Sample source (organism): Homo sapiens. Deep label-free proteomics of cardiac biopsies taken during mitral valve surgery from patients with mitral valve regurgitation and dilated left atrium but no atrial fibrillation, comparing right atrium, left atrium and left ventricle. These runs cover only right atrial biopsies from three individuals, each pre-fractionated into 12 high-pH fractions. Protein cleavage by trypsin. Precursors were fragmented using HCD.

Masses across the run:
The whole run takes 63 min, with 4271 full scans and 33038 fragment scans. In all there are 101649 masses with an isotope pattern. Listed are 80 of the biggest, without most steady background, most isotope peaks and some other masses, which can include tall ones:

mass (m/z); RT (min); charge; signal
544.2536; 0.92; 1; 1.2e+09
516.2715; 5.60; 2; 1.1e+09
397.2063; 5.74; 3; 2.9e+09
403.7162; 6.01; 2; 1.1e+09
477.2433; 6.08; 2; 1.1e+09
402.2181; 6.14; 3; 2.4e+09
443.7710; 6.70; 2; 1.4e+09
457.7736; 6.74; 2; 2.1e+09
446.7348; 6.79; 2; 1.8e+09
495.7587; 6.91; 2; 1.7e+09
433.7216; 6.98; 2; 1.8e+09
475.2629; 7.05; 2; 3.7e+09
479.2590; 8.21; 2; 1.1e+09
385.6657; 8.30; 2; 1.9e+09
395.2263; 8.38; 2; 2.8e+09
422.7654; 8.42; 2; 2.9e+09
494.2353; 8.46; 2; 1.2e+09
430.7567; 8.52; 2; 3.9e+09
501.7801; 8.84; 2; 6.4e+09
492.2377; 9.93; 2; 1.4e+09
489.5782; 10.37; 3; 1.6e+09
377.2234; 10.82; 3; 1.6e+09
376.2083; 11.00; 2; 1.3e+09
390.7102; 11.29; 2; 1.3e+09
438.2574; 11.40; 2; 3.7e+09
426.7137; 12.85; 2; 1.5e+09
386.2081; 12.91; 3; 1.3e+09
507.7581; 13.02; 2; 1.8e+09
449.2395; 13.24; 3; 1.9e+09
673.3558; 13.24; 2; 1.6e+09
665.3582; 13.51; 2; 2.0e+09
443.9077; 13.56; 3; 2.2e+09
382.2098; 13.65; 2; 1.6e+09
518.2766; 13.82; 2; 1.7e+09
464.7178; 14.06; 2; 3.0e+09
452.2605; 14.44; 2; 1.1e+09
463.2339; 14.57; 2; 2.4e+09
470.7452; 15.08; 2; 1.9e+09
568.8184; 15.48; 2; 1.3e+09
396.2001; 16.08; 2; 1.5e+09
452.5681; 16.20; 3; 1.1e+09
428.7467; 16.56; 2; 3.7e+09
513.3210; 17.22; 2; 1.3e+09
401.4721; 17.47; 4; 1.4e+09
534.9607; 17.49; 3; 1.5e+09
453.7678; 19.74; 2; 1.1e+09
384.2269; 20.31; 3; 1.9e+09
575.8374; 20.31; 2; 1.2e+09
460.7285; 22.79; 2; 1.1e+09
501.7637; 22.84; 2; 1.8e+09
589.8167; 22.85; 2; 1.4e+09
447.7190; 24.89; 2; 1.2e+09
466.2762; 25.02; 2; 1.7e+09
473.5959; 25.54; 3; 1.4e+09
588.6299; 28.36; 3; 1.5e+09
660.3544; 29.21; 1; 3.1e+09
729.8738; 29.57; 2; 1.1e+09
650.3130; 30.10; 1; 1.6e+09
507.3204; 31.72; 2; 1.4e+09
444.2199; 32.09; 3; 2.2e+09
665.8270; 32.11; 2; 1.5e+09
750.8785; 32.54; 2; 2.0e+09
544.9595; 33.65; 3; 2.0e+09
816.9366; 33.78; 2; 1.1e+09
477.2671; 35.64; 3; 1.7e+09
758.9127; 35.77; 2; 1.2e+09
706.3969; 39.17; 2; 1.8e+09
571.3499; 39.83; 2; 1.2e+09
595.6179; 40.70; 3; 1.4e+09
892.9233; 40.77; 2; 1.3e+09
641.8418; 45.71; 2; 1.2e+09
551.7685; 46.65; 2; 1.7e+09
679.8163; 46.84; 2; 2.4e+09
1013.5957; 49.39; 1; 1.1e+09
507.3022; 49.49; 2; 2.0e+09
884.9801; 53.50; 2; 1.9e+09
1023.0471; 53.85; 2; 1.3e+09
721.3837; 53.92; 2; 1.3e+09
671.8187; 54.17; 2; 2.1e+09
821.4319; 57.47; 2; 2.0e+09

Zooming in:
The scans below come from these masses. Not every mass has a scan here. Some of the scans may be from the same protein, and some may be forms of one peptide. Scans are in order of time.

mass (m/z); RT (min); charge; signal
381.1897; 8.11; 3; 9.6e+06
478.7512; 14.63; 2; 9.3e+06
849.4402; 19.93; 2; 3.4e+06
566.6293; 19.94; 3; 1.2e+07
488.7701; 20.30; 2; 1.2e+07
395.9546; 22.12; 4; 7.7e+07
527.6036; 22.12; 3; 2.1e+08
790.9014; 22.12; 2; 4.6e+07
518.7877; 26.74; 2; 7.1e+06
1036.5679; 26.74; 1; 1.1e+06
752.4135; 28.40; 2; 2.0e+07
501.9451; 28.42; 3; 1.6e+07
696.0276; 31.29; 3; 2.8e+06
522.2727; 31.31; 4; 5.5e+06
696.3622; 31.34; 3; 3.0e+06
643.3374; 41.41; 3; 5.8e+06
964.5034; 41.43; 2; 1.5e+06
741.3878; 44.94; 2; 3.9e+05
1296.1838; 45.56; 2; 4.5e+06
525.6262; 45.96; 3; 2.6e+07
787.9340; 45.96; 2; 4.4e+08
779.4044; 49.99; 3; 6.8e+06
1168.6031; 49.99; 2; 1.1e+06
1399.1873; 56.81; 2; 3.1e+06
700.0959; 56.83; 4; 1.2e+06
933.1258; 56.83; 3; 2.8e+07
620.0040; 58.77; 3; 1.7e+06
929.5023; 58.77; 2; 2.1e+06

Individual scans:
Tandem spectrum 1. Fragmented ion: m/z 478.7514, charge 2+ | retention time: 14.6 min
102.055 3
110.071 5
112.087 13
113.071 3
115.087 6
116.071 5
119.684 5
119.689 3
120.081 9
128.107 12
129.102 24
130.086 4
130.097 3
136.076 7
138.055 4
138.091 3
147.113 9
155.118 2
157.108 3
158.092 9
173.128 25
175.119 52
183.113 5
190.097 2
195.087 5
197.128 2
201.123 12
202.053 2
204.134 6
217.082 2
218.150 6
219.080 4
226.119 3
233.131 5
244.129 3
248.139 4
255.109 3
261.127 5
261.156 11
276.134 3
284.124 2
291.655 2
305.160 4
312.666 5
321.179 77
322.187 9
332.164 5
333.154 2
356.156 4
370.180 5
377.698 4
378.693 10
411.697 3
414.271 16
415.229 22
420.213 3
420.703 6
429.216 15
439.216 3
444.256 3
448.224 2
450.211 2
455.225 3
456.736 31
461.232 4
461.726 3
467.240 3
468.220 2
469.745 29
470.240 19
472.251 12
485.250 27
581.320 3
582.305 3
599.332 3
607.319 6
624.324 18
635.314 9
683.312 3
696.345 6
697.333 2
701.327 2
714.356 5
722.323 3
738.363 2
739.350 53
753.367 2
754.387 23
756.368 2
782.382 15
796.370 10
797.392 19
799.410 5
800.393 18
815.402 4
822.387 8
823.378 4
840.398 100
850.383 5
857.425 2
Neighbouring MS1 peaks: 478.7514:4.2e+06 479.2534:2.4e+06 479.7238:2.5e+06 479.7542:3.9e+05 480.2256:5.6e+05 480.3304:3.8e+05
Proposed peptide: VTDRYFR [near certain]
Ions assigned:
175.119  y1
322.187  y2
485.250  y3
321.179  y4++
378.693  y5++
857.425  y6
429.216  y6++
201.123  b2
472.251  b4
635.314  b5
782.382  b6
157.108  y1-H2O
158.092  y1-NH3
305.160  y2-NH3
467.240  y3-H2O
468.220  y3-NH3
624.324  y4-NH3
312.666  y4-NH3++
738.363  y5-H2O
739.350  y5-NH3
370.180  y5-NH3++
840.398  y6-NH3
420.213  y6-H2O++
420.703  y6-NH3++
183.113  b2-H2O
455.225  b4-NH3
173.128  a2
444.256  a4
607.319  a5
754.387  a6
469.745  precursor-H2O++
470.240  precursor-NH3++
217.082  TD internal
112.087  Imm-R-NH3
120.081  Imm-F
136.076  Imm-Y

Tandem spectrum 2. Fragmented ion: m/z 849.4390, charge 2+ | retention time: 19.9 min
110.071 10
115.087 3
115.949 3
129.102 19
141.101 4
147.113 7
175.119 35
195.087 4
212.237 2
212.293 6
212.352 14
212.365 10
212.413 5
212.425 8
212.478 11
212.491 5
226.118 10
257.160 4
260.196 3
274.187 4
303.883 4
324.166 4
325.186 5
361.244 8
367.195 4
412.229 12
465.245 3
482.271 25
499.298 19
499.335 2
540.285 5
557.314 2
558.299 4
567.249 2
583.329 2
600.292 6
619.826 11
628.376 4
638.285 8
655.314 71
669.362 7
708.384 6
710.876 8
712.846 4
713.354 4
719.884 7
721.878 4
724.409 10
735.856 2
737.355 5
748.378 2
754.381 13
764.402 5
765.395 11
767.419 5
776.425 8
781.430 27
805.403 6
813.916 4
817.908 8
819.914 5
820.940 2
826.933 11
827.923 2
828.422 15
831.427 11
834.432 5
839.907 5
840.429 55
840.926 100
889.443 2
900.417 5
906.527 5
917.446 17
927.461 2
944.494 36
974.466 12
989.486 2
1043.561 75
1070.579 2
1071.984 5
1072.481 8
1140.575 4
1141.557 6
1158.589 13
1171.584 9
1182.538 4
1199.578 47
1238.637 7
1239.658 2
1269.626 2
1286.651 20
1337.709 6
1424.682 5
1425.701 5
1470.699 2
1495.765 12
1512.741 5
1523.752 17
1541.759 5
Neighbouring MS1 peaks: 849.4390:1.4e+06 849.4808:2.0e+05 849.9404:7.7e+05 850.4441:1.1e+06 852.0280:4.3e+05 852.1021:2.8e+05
Proposed peptide: APSRQDVYGPQPQVR [near certain]
Ions assigned:
175.119  y1
274.187  y2
499.298  y4
724.409  y6
781.430  y7
944.494  y8
1043.561  y9
1158.589  y10
1286.651  y11
721.878  y12++
765.395  y13++
813.916  y14++
412.229  b4
540.285  b5
655.314  b6
754.381  b7
917.446  b8
974.466  b9
1199.578  b11
600.292  b11++
1424.682  b13
712.846  b13++
1523.752  b14
257.160  y2-NH3
482.271  y4-NH3
764.402  y7-NH3
927.461  y8-NH3
1140.575  y10-H2O
1141.557  y10-NH3
1269.626  y11-NH3
1512.741  y13-NH3
805.403  y14-NH3++
638.285  b6-NH3
737.355  b7-NH3
900.417  b8-NH3
141.101  a2
1171.584  a11
1495.765  a14
840.429  precursor-H2O++
840.926  precursor-NH3++
226.118  PQ internal
325.186  PQV internal

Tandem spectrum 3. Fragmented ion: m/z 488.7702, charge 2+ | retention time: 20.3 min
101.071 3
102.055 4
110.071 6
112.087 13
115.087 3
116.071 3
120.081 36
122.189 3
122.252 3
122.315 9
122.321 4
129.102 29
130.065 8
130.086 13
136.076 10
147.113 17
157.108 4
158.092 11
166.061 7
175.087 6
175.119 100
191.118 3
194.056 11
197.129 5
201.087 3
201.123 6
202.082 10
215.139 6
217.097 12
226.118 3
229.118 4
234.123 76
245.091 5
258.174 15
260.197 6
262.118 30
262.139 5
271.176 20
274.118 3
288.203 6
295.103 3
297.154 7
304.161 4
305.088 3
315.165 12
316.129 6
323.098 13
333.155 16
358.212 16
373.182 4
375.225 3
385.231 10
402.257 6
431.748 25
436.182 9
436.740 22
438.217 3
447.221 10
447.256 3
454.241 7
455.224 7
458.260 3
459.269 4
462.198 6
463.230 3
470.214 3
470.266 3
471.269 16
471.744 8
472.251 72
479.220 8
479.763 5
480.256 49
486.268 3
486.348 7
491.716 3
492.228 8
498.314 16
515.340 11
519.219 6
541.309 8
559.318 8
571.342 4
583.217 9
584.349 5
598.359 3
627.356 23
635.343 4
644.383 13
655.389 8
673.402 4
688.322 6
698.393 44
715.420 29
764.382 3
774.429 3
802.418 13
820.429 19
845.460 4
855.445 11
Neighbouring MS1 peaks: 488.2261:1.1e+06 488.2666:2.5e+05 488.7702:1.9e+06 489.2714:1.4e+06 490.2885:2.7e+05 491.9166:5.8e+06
Proposed peptide: NFAELARR [near certain]
Ions assigned:
175.119  y1
402.257  y3
515.340  y4
258.174  y4++
644.383  y5
715.420  y6
358.212  y6++
431.748  y7++
262.118  b2
333.155  b3
462.198  b4
802.418  b7
157.108  y1-H2O
158.092  y1-NH3
385.231  y3-NH3
498.314  y4-NH3
627.356  y5-NH3
698.393  y6-NH3
845.460  y7-NH3
245.091  b2-NH3
316.129  b3-NH3
234.123  a2
774.429  a7
479.763  precursor-H2O++
480.256  precursor-NH3++
201.087  AE internal
102.055  Imm-E
112.087  Imm-R-NH3
120.081  Imm-F

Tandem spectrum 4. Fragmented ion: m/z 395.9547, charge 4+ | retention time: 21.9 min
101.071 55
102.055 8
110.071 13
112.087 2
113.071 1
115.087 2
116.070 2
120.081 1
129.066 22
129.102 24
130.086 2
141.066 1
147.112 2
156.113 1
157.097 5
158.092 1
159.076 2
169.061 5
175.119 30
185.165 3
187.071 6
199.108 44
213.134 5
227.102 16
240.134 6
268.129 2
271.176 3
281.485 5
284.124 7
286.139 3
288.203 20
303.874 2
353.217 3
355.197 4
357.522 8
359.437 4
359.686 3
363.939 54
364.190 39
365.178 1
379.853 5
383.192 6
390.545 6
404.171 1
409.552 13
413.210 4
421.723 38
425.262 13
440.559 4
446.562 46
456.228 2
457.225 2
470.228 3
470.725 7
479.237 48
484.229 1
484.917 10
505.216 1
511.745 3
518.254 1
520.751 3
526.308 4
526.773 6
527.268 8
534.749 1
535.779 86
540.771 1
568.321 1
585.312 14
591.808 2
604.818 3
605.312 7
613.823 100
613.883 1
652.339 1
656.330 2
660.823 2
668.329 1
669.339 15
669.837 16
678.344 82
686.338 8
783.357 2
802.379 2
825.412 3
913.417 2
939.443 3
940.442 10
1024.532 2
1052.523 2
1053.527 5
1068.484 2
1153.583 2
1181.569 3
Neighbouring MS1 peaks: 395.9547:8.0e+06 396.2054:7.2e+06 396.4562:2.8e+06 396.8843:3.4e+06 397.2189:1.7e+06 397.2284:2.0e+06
Proposed peptide: GAPEGVIDRC(cam)THIR [near certain]
Ions assigned:
175.119  y1
288.203  y2
425.262  y3
213.134  y3++
526.308  y4
686.338  y5
421.723  y6++
281.485  y6+++
479.237  y7++
535.779  y8++
357.522  y8+++
585.312  y9++
390.545  y9+++
613.823  y10++
409.552  y10+++
678.344  y11++
484.917  y12+++
363.939  y12++++
129.066  b2
158.092  y1-NH3
271.176  y2-NH3
668.329  y5-H2O
825.412  y6-NH3
413.210  y6-NH3++
940.442  y7-NH3
470.228  y7-H2O++
470.725  y7-NH3++
1053.527  y8-NH3
526.773  y8-H2O++
527.268  y8-NH3++
604.818  y10-H2O++
605.312  y10-NH3++
669.339  y11-H2O++
669.837  y11-NH3++
101.071  a2
129.102  GV-CO internal
157.097  GV internal
159.076  EG-CO internal
169.061  EG-H2O internal
187.071  EG internal
199.108  PE-CO internal
227.102  PE internal
268.129  EGV-H2O internal
284.124  PEG internal
286.139  EGV internal
383.192  PEGV internal
102.055  Imm-E
110.071  Imm-H
112.087  Imm-R-NH3
364.190  y12++++ 13C

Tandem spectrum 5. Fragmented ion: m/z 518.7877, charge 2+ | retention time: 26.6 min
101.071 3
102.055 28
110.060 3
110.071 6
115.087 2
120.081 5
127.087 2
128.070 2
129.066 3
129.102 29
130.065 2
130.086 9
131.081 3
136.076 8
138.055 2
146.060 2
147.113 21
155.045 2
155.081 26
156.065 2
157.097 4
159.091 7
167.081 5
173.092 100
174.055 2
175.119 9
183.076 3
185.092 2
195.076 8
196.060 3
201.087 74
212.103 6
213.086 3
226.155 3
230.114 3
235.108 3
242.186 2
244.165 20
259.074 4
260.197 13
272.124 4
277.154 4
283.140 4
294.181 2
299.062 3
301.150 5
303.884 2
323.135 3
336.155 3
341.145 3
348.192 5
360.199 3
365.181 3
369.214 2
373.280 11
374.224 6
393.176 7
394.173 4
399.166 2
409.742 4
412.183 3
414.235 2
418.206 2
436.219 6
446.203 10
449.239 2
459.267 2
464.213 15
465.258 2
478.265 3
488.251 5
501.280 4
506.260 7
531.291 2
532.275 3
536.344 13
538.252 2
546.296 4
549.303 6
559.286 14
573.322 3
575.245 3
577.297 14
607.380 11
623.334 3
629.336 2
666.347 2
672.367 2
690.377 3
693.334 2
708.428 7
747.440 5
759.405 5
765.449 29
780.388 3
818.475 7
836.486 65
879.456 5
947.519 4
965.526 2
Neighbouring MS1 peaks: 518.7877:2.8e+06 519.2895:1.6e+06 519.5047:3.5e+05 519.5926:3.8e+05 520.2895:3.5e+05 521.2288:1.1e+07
Proposed peptide: AEAGTAYIIK [near certain]
Ions assigned:
147.113  y1
260.197  y2
373.280  y3
536.344  y4
607.380  y5
708.428  y6
765.449  y7
836.486  y8
965.526  y9
201.087  b2
272.124  b3
129.102  y1-H2O
130.086  y1-NH3
242.186  y2-H2O
747.440  y7-H2O
374.224  y7-H2O++
818.475  y8-H2O
409.742  y8-H2O++
947.519  y9-H2O
183.076  b2-H2O
412.183  b5-H2O
173.092  a2
101.071  AG-CO internal
129.066  AG internal
212.103  AGT-H2O internal
230.114  AGT internal
235.108  AY internal
277.154  YI internal
301.150  AGTA internal
336.155  TAY internal
348.192  AYI internal
393.176  GTAY internal
449.239  TAYI internal
102.055  Imm-E
136.076  Imm-Y

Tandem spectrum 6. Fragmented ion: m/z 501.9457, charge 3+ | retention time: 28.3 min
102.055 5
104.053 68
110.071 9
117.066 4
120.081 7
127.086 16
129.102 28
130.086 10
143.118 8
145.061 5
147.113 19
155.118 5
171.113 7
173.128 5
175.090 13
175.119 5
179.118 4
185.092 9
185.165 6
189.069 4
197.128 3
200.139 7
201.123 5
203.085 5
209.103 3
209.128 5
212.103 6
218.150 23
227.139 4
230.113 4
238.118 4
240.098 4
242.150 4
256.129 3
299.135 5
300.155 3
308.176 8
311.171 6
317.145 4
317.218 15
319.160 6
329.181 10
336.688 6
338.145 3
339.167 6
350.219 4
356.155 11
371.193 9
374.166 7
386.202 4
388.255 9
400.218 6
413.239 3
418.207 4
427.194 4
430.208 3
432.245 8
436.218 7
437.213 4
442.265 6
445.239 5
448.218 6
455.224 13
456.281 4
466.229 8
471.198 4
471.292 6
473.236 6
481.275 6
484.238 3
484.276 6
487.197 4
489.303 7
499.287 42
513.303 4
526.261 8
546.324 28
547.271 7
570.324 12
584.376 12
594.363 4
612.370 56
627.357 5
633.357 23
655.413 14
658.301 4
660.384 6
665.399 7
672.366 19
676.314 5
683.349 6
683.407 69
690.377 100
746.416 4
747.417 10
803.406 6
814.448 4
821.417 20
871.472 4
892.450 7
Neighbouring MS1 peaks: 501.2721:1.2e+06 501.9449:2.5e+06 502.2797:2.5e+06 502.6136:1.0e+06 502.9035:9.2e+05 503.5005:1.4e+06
Proposed peptide: KAEIGIAMGSGTAVAK [near certain]
Ions assigned:
147.113  y1
218.150  y2
317.218  y3
388.255  y4
489.303  y5
546.324  y6
633.357  y7
690.377  y8
821.417  y9
892.450  y10
200.139  b2
329.181  b3
442.265  b4
499.287  b5
612.370  b6
683.407  b7
814.448  b8
871.472  b9
129.102  y1-H2O
130.086  y1-NH3
201.123  y2-NH3
471.292  y5-H2O
308.176  y7-H2O++
672.366  y8-H2O
336.688  y8-H2O++
803.406  y9-H2O
311.171  b3-H2O
481.275  b5-H2O
594.363  b6-H2O
665.399  b7-H2O
584.376  a6
655.413  a7
117.066  GS-CO internal
143.118  IG-CO internal
145.061  GS internal
171.113  IG internal
175.090  AM-CO internal
189.069  MG internal
203.085  AM internal
212.103  GTA-H2O internal
230.113  GTA internal
242.150  GIA internal
300.155  EIG internal
317.145  SGTA internal
371.193  AEIG internal
413.239  EIGI internal
102.055  Imm-E
104.053  Imm-M

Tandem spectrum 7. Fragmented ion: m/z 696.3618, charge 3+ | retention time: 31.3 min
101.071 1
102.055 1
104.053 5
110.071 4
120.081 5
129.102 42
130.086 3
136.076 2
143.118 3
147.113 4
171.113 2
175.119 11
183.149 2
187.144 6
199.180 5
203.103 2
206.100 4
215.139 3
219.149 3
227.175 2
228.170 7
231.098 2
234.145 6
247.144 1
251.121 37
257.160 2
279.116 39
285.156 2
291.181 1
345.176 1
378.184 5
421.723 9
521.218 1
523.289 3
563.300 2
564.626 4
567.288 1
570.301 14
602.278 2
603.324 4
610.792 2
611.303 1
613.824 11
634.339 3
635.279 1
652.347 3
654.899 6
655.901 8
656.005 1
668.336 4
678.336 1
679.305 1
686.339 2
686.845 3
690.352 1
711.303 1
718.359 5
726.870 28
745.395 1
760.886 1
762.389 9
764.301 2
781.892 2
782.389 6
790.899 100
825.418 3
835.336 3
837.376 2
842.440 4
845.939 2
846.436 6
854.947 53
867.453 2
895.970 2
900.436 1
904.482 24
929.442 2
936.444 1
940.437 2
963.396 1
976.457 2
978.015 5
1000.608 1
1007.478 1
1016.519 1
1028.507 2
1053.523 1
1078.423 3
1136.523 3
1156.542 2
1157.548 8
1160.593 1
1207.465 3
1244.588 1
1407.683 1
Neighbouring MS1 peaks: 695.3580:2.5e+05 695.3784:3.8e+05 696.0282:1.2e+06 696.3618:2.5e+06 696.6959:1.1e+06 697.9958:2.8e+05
Proposed peptide: MFVKGAPEGVIDRC(cam)THIR as its M+1 isotope [near certain]
Ions assigned:
175.119  y1
686.339  y5
842.440  y6
421.723  y6++
613.824  y10++
726.870  y12++
762.389  y13++
790.899  y14++
854.947  y15++
570.301  y15+++
904.482  y16++
603.324  y16+++
978.015  y17++
652.347  y17+++
279.116  b2
378.184  b3
563.300  b5
634.339  b6
1016.519  b10
825.418  y6-NH3
940.437  y7-NH3
1053.523  y8-NH3
718.359  y12-NH3++
781.892  y14-H2O++
782.389  y14-NH3++
845.939  y15-H2O++
846.436  y15-NH3++
895.970  y16-NH3++
251.121  a2
690.352  precursor-NH3+++
219.149  FV-CO internal
228.170  VK internal
247.144  FV internal
257.160  KGA internal
611.303  PEGVID internal
102.055  Imm-E
104.053  Imm-M
110.071  Imm-H
120.081  Imm-F

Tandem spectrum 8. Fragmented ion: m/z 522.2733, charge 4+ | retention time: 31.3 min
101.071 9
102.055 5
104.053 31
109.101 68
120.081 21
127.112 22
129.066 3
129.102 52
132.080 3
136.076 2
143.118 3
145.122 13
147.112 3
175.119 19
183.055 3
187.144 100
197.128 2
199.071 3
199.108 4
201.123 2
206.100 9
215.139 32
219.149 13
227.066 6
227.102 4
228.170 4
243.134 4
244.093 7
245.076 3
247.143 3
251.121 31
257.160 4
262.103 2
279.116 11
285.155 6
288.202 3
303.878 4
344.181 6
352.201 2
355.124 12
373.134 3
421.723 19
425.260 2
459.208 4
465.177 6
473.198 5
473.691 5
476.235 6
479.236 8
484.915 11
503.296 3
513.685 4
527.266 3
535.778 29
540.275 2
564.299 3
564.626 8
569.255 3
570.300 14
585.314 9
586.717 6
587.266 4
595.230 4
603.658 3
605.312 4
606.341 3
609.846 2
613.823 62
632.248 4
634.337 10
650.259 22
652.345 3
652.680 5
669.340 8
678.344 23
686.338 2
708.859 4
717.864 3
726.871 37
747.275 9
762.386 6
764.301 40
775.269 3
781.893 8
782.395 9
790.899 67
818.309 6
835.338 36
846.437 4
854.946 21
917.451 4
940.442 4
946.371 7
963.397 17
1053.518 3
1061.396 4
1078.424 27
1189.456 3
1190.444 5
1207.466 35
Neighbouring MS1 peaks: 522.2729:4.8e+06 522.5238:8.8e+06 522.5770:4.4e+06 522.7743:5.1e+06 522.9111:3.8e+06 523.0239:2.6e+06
Compared with scan 4, the neutral mass is about 505.27 Da heavier. Recurring here: scan 4's y5, y6++, y7++, y8++, y9++, y10++, y11++ and y12+++. Shifted by that mass: scan 4's b2 to 634.337 (b6 here).
Proposed peptide: MFVKGAPEGVIDRC(cam)THIR [near certain]
Ions assigned:
175.119  y1
288.202  y2
425.260  y3
686.338  y5
421.723  y6++
479.236  y7++
535.778  y8++
585.314  y9++
613.823  y10++
678.344  y11++
726.871  y12++
484.915  y12+++
762.386  y13++
790.899  y14++
854.946  y15++
570.300  y15+++
652.345  y17+++
279.116  b2
634.337  b6
917.451  b9
940.442  y7-NH3
1053.518  y8-NH3
527.266  y8-NH3++
605.312  y10-NH3++
669.340  y11-H2O++
717.864  y12-H2O++
781.893  y14-H2O++
846.437  y15-NH3++
251.121  a2
606.341  a6
101.071  GA-CO internal
129.066  GA internal
199.108  PE-CO internal
219.149  FV-CO internal
227.102  PE internal
228.170  VK internal
247.143  FV internal
257.160  KGA internal
102.055  Imm-E
104.053  Imm-M
120.081  Imm-F
652.680  y17+++ 13C
782.395  y14-H2O++ 13C

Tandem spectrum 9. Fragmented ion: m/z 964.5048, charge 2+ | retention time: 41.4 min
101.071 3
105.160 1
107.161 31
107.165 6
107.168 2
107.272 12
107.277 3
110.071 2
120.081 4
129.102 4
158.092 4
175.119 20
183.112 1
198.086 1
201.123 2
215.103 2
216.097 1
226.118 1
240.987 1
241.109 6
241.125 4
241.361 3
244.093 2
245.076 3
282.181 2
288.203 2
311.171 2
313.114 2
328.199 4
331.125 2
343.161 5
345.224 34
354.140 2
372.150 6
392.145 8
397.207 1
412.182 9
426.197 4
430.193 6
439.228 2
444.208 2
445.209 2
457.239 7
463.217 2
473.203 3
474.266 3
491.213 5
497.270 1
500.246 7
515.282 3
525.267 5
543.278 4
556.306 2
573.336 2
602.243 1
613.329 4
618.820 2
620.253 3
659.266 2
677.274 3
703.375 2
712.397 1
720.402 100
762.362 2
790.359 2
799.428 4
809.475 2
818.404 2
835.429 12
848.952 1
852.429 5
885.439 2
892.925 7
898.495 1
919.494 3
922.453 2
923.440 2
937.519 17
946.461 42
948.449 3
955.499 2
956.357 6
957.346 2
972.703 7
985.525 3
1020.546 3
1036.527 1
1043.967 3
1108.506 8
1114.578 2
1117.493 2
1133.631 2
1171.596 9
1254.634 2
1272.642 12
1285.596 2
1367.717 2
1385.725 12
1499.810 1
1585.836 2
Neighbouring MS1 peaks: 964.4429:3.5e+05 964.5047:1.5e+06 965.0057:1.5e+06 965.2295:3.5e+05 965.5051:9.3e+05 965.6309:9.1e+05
Proposed peptide: VDQSILTGESVSVIKHTD [near certain]
Ions assigned:
372.150  y3
500.246  y4
613.329  y5
712.397  y6
799.428  y7
898.495  y8
985.525  y9
1114.578  y10
1171.596  y11
1272.642  y12
1385.725  y13
1585.836  y15
215.103  b2
343.161  b3
430.193  b4
543.278  b5
354.140  y3-H2O
1254.634  y12-H2O
1367.717  y13-H2O
412.182  b4-H2O
525.267  b5-H2O
515.282  a5
955.499  precursor-H2O++
101.071  Imm-Q
110.071  Imm-H

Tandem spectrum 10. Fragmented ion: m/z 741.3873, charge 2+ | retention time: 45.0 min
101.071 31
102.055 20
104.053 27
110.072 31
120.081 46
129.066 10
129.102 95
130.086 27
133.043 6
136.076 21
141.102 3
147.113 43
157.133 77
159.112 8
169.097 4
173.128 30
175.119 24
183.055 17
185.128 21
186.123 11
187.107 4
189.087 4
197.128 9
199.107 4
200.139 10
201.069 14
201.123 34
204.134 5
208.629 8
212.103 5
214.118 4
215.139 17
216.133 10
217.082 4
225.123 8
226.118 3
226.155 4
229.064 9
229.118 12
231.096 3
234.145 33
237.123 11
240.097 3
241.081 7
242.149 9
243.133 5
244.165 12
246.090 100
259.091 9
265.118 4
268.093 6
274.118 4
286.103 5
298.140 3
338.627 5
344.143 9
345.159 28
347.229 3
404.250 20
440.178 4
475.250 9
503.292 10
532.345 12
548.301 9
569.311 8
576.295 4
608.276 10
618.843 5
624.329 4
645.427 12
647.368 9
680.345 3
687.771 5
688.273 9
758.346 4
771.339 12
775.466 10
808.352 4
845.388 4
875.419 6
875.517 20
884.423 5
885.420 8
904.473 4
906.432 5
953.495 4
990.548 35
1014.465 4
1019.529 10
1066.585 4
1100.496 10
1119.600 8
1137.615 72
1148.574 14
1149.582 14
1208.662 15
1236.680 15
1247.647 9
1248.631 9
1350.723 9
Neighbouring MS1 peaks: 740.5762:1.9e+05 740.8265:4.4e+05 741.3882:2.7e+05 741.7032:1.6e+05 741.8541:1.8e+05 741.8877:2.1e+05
Proposed peptide: MNVFDTELKGLSK [near certain]
Ions assigned:
147.113  y1
234.145  y2
347.229  y3
404.250  y4
532.345  y5
645.427  y6
875.517  y8
990.548  y9
1137.615  y10
569.311  y10++
1236.680  y11
618.843  y11++
1350.723  y12
246.090  b2
345.159  b3
1248.631  b11
129.102  y1-H2O
130.086  y1-NH3
216.133  y2-H2O
1119.600  y10-H2O
229.064  b2-NH3
102.055  Imm-E
104.053  Imm-M
120.081  Imm-F

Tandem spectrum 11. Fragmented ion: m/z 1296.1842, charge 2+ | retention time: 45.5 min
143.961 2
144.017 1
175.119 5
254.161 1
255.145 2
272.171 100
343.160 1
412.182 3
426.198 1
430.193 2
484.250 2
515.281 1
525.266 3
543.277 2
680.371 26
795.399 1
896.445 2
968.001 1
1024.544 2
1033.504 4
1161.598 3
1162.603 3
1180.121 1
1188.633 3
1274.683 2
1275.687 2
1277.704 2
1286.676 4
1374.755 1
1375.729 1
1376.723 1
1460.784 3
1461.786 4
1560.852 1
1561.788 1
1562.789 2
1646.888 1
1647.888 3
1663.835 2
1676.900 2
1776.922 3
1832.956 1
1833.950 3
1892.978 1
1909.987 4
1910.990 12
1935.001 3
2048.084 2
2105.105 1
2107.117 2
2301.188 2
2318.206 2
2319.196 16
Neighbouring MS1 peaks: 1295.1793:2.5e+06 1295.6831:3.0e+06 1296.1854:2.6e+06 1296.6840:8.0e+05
Proposed peptide: VDQSILTGESVSVIKHTDPVPDPR as its M+2 isotope [near certain]
Ions assigned:
175.119  y1
272.171  y2
484.250  y4
680.371  y6
795.399  y7
896.445  y8
1033.504  y9
1161.598  y10
1274.683  y11
1460.784  y13
1646.888  y15
1832.956  y17
343.160  b3
430.193  b4
543.277  b5
1909.987  b18
254.161  y2-H2O
255.145  y2-NH3
412.182  b4-H2O
525.266  b5-H2O
515.281  a5
1286.676  precursor-NH3++
1162.603  y10 13C
1275.687  y11 13C
1461.786  y13 13C
1647.888  y15 13C
1833.950  y17 13C
1910.990  b18 13C

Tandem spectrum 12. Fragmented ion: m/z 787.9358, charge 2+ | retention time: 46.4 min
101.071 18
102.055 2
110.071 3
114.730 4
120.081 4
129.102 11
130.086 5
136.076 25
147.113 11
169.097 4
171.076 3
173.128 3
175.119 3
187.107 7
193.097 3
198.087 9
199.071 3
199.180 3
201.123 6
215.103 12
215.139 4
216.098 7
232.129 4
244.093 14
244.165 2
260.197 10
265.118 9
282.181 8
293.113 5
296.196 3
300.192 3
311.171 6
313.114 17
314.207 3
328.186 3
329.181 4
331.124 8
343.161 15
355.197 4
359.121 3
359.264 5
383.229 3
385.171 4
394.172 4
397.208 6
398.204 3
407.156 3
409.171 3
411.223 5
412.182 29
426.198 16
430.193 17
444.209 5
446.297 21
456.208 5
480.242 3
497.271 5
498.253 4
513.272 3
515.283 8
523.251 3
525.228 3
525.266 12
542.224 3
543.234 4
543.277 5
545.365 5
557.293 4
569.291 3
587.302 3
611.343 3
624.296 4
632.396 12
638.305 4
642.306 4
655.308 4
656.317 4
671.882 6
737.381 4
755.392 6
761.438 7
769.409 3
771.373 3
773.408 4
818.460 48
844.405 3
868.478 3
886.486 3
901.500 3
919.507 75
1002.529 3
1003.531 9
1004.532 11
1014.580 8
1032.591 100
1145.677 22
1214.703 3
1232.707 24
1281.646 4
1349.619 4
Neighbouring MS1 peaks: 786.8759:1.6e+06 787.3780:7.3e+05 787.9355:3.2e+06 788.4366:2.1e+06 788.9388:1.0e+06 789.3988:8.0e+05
Against scan 9, the neutral mass is about 353.14 Da lighter. Recurring here: scan 9's b2, b3, b4 and b5. Shifted by that mass: that scan's y4 to 147.113 (y1 here), y5 to 260.197 (y2 here), y6 to 359.264 (y3 here), y7 to 446.297 (y4 here), y8 to 545.365 (y5 here).
Proposed peptide: VDQSILTGESVSVIK [near certain]
Ions assigned:
147.113  y1
260.197  y2
359.264  y3
446.297  y4
545.365  y5
632.396  y6
761.438  y7
818.460  y8
919.507  y9
1032.591  y10
1145.677  y11
1232.707  y12
215.103  b2
343.161  b3
430.193  b4
543.277  b5
129.102  y1-H2O
130.086  y1-NH3
901.500  y9-H2O
1014.580  y10-H2O
1214.703  y12-H2O
671.882  y13-H2O++
412.182  b4-H2O
525.266  b5-H2O
187.107  a2
515.283  a5
173.128  SI-CO internal
198.087  QS-H2O internal
201.123  SI internal
215.139  LT internal
216.098  QS internal
244.093  DQ internal
282.181  SVI-H2O internal
296.196  SIL-H2O internal
300.192  SVI internal
311.171  QSI-H2O internal
313.114  DQS-H2O internal
314.207  SIL internal
329.181  QSI internal
331.124  DQS internal
444.209  DQSI internal
101.071  Imm-Q
102.055  Imm-E

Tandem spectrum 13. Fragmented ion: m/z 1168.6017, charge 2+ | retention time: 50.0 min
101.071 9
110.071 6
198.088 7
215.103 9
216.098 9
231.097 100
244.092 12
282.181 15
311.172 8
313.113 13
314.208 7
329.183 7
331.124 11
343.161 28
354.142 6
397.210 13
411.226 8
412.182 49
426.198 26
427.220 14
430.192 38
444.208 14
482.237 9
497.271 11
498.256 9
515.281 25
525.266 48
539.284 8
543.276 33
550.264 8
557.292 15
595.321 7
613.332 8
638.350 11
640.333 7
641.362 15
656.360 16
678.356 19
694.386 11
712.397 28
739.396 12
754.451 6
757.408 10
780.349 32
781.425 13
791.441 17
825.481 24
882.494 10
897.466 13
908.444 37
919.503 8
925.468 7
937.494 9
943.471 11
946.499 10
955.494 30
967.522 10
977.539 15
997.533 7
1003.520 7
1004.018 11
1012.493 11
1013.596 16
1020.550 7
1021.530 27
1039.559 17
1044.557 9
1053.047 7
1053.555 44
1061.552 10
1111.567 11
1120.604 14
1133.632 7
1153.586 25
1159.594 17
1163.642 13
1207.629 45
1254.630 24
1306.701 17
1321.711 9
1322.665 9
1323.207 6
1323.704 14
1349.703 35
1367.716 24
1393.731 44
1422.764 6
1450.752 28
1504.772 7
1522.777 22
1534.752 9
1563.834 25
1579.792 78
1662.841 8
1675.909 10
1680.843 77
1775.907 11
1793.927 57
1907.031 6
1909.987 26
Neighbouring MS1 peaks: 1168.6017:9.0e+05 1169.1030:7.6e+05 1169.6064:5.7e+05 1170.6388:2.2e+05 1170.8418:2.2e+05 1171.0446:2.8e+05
Against scan 9, the neutral mass is about 408.19 Da heavier. The peaks in common include scan 9's b2, b3, b4 and b5. Moved by the same mass: scan 9's y3 to 780.349 (y7 here), y4 to 908.444 (y8 here), y5 to 1021.530 (y9 here), y6 to 1120.604 (y10 here), y7 to 1207.629 (y11 here).
Proposed peptide: VDQSILTGESVSVIKHTDPVPD [near certain]
Ions assigned:
231.097  y2
427.220  y4
780.349  y7
908.444  y8
1021.530  y9
1120.604  y10
1207.629  y11
1306.701  y12
1393.731  y13
1522.777  y14
1579.792  y15
1680.843  y16
1793.927  y17
897.466  y17++
997.533  y19++
1061.552  y20++
215.103  b2
343.161  b3
430.192  b4
543.276  b5
656.360  b6
757.408  b7
943.471  b9
1909.987  b18
955.494  b18++
1004.018  b19++
1053.555  b20++
1003.520  y9-H2O
1504.772  y14-H2O
1662.841  y16-H2O
1775.907  y17-H2O
1053.047  y20-NH3++
412.182  b4-H2O
525.266  b5-H2O
638.350  b6-H2O
739.396  b7-H2O
925.468  b9-H2O
1012.493  b10-H2O
1111.567  b11-H2O
1675.909  b16-H2O
946.499  b18-H2O++
1044.557  b20-H2O++
515.281  a5
1159.594  precursor-H2O++
198.088  QS-H2O internal
216.098  QS internal
244.092  DQ internal
311.172  QSI-H2O internal
313.113  DQS-H2O internal
314.208  SIL internal
329.183  QSI internal
331.124  DQS internal
354.142  HTD internal
444.208  DQSI internal
482.237  KHTD internal
101.071  Imm-Q
110.071  Imm-H

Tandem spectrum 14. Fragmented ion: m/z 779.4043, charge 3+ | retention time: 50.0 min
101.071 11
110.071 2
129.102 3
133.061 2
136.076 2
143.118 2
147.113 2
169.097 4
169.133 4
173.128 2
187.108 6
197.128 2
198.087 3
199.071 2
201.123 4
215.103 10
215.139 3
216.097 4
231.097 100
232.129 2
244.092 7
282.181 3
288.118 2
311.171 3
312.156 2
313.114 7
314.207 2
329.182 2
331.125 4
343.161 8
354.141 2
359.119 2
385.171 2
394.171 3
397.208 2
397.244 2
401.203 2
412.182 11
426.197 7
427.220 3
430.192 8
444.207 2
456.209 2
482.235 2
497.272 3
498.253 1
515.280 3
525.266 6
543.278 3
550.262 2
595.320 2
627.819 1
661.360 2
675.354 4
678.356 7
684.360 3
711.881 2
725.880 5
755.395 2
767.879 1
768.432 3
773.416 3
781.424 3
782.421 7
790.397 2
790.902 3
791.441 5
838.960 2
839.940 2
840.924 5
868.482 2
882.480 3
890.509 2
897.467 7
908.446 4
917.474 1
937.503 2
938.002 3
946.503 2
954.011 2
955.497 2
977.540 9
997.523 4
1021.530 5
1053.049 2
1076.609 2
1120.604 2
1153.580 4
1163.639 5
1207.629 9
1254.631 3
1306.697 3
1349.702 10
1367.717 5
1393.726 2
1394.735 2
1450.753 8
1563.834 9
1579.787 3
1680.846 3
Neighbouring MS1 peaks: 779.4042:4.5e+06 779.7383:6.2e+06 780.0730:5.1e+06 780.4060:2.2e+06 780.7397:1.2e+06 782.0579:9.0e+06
The same neutral mass as scan 13, at another charge and at about the same time. The peaks in common include that scan's y10, y11, y12, y13, y15, y16, y17++ and y19++.
Proposed peptide: VDQSILTGESVSVIKHTDPVPD [very likely]
Ions assigned:
231.097  y2
427.220  y4
908.446  y8
1021.530  y9
1120.604  y10
1207.629  y11
1306.697  y12
1393.726  y13
1579.787  y15
790.397  y15++
1680.846  y16
840.924  y16++
897.467  y17++
954.011  y18++
997.523  y19++
215.103  b2
343.161  b3
430.192  b4
543.278  b5
955.497  b18++
312.156  y3-H2O
1053.049  y20-NH3++
412.182  b4-H2O
525.266  b5-H2O
187.108  a2
515.280  a5
169.133  PV-CO internal
173.128  SI-CO internal
197.128  PV internal
198.087  QS-H2O internal
201.123  SI internal
215.139  LT internal
216.097  QS internal
244.092  DQ internal
288.118  TGE internal
311.171  QSI-H2O internal
313.114  DQS-H2O internal
314.207  SIL internal
329.182  QSI internal
331.125  DQS internal
354.141  HTD internal
401.203  LTGE internal
444.207  DQSI internal
482.235  KHTD internal
101.071  Imm-Q
110.071  Imm-H
790.902  y15++ 13C
1394.735  y13 13C

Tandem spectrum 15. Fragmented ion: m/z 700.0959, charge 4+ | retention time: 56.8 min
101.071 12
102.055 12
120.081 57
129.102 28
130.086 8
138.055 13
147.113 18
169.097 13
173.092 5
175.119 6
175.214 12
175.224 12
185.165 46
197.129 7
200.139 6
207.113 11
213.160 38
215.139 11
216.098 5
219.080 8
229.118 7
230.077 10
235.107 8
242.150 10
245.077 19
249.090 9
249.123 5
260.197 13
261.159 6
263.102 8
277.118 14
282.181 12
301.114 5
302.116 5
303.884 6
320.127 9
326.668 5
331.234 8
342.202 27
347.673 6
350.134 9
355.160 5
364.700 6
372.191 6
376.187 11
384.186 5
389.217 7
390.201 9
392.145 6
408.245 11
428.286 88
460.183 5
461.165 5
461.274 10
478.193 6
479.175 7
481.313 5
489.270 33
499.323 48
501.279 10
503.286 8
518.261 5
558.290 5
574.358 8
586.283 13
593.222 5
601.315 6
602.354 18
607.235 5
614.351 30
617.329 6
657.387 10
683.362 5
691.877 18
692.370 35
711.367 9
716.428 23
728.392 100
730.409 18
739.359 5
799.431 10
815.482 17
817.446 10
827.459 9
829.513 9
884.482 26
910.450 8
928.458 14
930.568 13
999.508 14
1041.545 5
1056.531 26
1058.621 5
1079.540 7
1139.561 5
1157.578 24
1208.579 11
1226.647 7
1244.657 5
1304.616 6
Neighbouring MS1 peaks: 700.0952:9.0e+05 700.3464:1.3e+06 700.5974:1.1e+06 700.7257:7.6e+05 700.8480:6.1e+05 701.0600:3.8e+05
Proposed peptide: IVEFLQSFDEITAM(ox)TGDGVNDAPALK [near certain]
Ions assigned:
147.113  y1
260.197  y2
331.234  y3
428.286  y4
499.323  y5
614.351  y6
728.392  y7
364.700  y7++
827.459  y8
884.482  y9
999.508  y10
1056.531  y11
1157.578  y12
1304.616  y13
213.160  b2
342.202  b3
489.270  b4
602.354  b5
730.409  b6
817.446  b7
1079.540  b9
1208.579  b10
129.102  y1-H2O
130.086  y1-NH3
711.367  y7-NH3
1139.561  y12-H2O
799.431  b7-H2O
185.165  a2
461.274  a4
574.358  a5
169.097  AP internal
173.092  TA internal
197.129  IT-H2O internal
207.113  SF-CO internal
215.139  IT internal
216.098  QS internal
219.080  AM(ox) internal
229.118  VE internal
230.077  ND internal
235.107  SF internal
242.150  LQ internal
245.077  DE internal
249.090  M(ox)T internal
249.123  EF-CO internal
261.159  FL internal
263.102  FD internal
277.118  EF internal
282.181  PAL internal
301.114  NDA internal
302.116  TAM(ox)-H2O internal
320.127  TAM(ox) internal
350.134  SFD internal
355.160  DAPA internal
372.191  EFL-H2O internal
376.187  VEF internal
389.217  FLQ internal
390.201  EFL internal
392.145  FDE internal
478.193  QSFD internal
479.175  SFDE internal
518.261  EFLQ internal
101.071  Imm-Q
102.055  Imm-E
120.081  Imm-F
Probable co-eluting peptide: ELAKVEEEIQTLSQVLAAK, 3+, precursor 700.39. Ions: y7 716.428, y8 829.513, b8 928.458, b9 1041.545, y10 1058.621

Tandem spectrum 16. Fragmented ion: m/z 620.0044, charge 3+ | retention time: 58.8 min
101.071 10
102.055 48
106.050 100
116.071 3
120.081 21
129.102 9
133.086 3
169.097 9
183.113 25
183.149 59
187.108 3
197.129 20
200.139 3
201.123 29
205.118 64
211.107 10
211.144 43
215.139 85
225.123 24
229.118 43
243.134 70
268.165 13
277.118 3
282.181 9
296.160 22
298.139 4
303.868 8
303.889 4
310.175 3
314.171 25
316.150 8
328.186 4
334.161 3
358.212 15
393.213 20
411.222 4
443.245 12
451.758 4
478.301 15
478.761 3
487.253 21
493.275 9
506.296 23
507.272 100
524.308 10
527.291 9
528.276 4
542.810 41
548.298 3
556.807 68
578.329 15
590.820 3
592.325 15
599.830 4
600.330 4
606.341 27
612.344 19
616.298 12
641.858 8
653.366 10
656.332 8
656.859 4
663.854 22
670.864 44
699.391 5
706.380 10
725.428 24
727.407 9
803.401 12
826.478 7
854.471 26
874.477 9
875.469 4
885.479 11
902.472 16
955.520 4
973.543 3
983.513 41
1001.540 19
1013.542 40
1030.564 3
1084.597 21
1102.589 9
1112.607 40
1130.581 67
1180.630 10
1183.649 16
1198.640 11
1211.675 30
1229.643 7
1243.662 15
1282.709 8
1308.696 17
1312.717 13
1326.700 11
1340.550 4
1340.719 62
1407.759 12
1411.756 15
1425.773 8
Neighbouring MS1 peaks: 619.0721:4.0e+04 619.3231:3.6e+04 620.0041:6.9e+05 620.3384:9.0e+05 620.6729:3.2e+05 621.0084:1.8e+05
Proposed peptide: ELAPLFEELRQVVEVS [near certain]
Ions assigned:
106.050  y1
205.118  y2
334.161  y3
243.134  b2
314.171  b3
411.222  b4
524.308  b5
1198.640  b10
599.830  b10++
1326.700  b11
663.854  b11++
1425.773  b12
187.108  y2-H2O
316.150  y3-H2O
225.123  b2-H2O
296.160  b3-H2O
393.213  b4-H2O
506.296  b5-H2O
653.366  b6-H2O
1180.630  b10-H2O
590.820  b10-H2O++
1308.696  b11-H2O
1407.759  b12-H2O
102.055  a1
215.139  a2
282.181  LAP internal
310.175  VVE-H2O internal
328.186  VVE internal
358.212  PLF internal
487.253  PLFE internal
527.291  ELRQ internal
528.276  EELR internal
616.298  PLFEE internal
101.071  Imm-Q
120.081  Imm-F
600.330  b10++ 13C

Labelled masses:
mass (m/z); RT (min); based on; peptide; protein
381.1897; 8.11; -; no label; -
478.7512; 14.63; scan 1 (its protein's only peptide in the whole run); VTDRYFR; MRPL20 (rests on one peptide)
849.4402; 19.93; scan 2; APSRQDVYGPQPQVR; CTNND1
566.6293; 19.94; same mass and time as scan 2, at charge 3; APSRQDVYGPQPQVR; CTNND1
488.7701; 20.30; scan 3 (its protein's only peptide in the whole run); NFAELARR; PPIL1 (rests on one peptide)
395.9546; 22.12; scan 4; GAPEGVIDRC(cam)THIR; ATP2A2
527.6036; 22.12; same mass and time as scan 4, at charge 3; GAPEGVIDRC(cam)THIR; ATP2A2
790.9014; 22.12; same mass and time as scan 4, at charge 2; GAPEGVIDRC(cam)THIR; ATP2A2
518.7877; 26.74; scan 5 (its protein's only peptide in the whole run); AEAGTAYIIK; PPP1R3A (rests on one peptide)
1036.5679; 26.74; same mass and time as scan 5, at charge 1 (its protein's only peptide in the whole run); AEAGTAYIIK; PPP1R3A (rests on one peptide)
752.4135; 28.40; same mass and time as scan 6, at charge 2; KAEIGIAMGSGTAVAK; ATP2A2 (or a close relative)
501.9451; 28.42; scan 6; KAEIGIAMGSGTAVAK; ATP2A2 (or a close relative)
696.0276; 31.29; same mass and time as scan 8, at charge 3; MFVKGAPEGVIDRC(cam)THIR; ATP2A2
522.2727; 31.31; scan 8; MFVKGAPEGVIDRC(cam)THIR; ATP2A2
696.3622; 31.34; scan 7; MFVKGAPEGVIDRC(cam)THIR as its M+1 isotope; ATP2A2
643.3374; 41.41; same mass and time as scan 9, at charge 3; VDQSILTGESVSVIKHTD; ATP2A2
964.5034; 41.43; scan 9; VDQSILTGESVSVIKHTD; ATP2A2
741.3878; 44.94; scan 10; MNVFDTELKGLSK; ATP2A2
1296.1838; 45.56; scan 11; VDQSILTGESVSVIKHTDPVPDPR as its M+2 isotope; ATP2A2
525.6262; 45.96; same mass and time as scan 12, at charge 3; VDQSILTGESVSVIK; ATP2A2 (or a close relative)
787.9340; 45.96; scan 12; VDQSILTGESVSVIK; ATP2A2 (or a close relative)
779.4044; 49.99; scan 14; VDQSILTGESVSVIKHTDPVPD; ATP2A2
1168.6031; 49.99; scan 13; VDQSILTGESVSVIKHTDPVPD; ATP2A2
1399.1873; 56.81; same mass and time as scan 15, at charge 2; IVEFLQSFDEITAM(ox)TGDGVNDAPALK; ATP2A2
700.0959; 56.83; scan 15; IVEFLQSFDEITAM(ox)TGDGVNDAPALK; ATP2A2
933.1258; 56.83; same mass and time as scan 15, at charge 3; IVEFLQSFDEITAM(ox)TGDGVNDAPALK; ATP2A2
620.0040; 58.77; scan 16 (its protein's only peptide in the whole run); ELAPLFEELRQVVEVS; LAMTOR3 (rests on one peptide)
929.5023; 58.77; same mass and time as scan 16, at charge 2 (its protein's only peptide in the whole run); ELAPLFEELRQVVEVS; LAMTOR3 (rests on one peptide)

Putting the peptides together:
- Scans 4, 6, 7, 8, 9, 10, 11, 12, 13, 14 and 15: 9 peptides of Sarcoplasmic/endoplasmic reticulum calcium ATPase 2 (ATP2A2, P16615). These scans cover residues 175-198, 452-464, 511-528 and 686-727 of its 1042 residues. 2 of the peptides could also come from a close relative.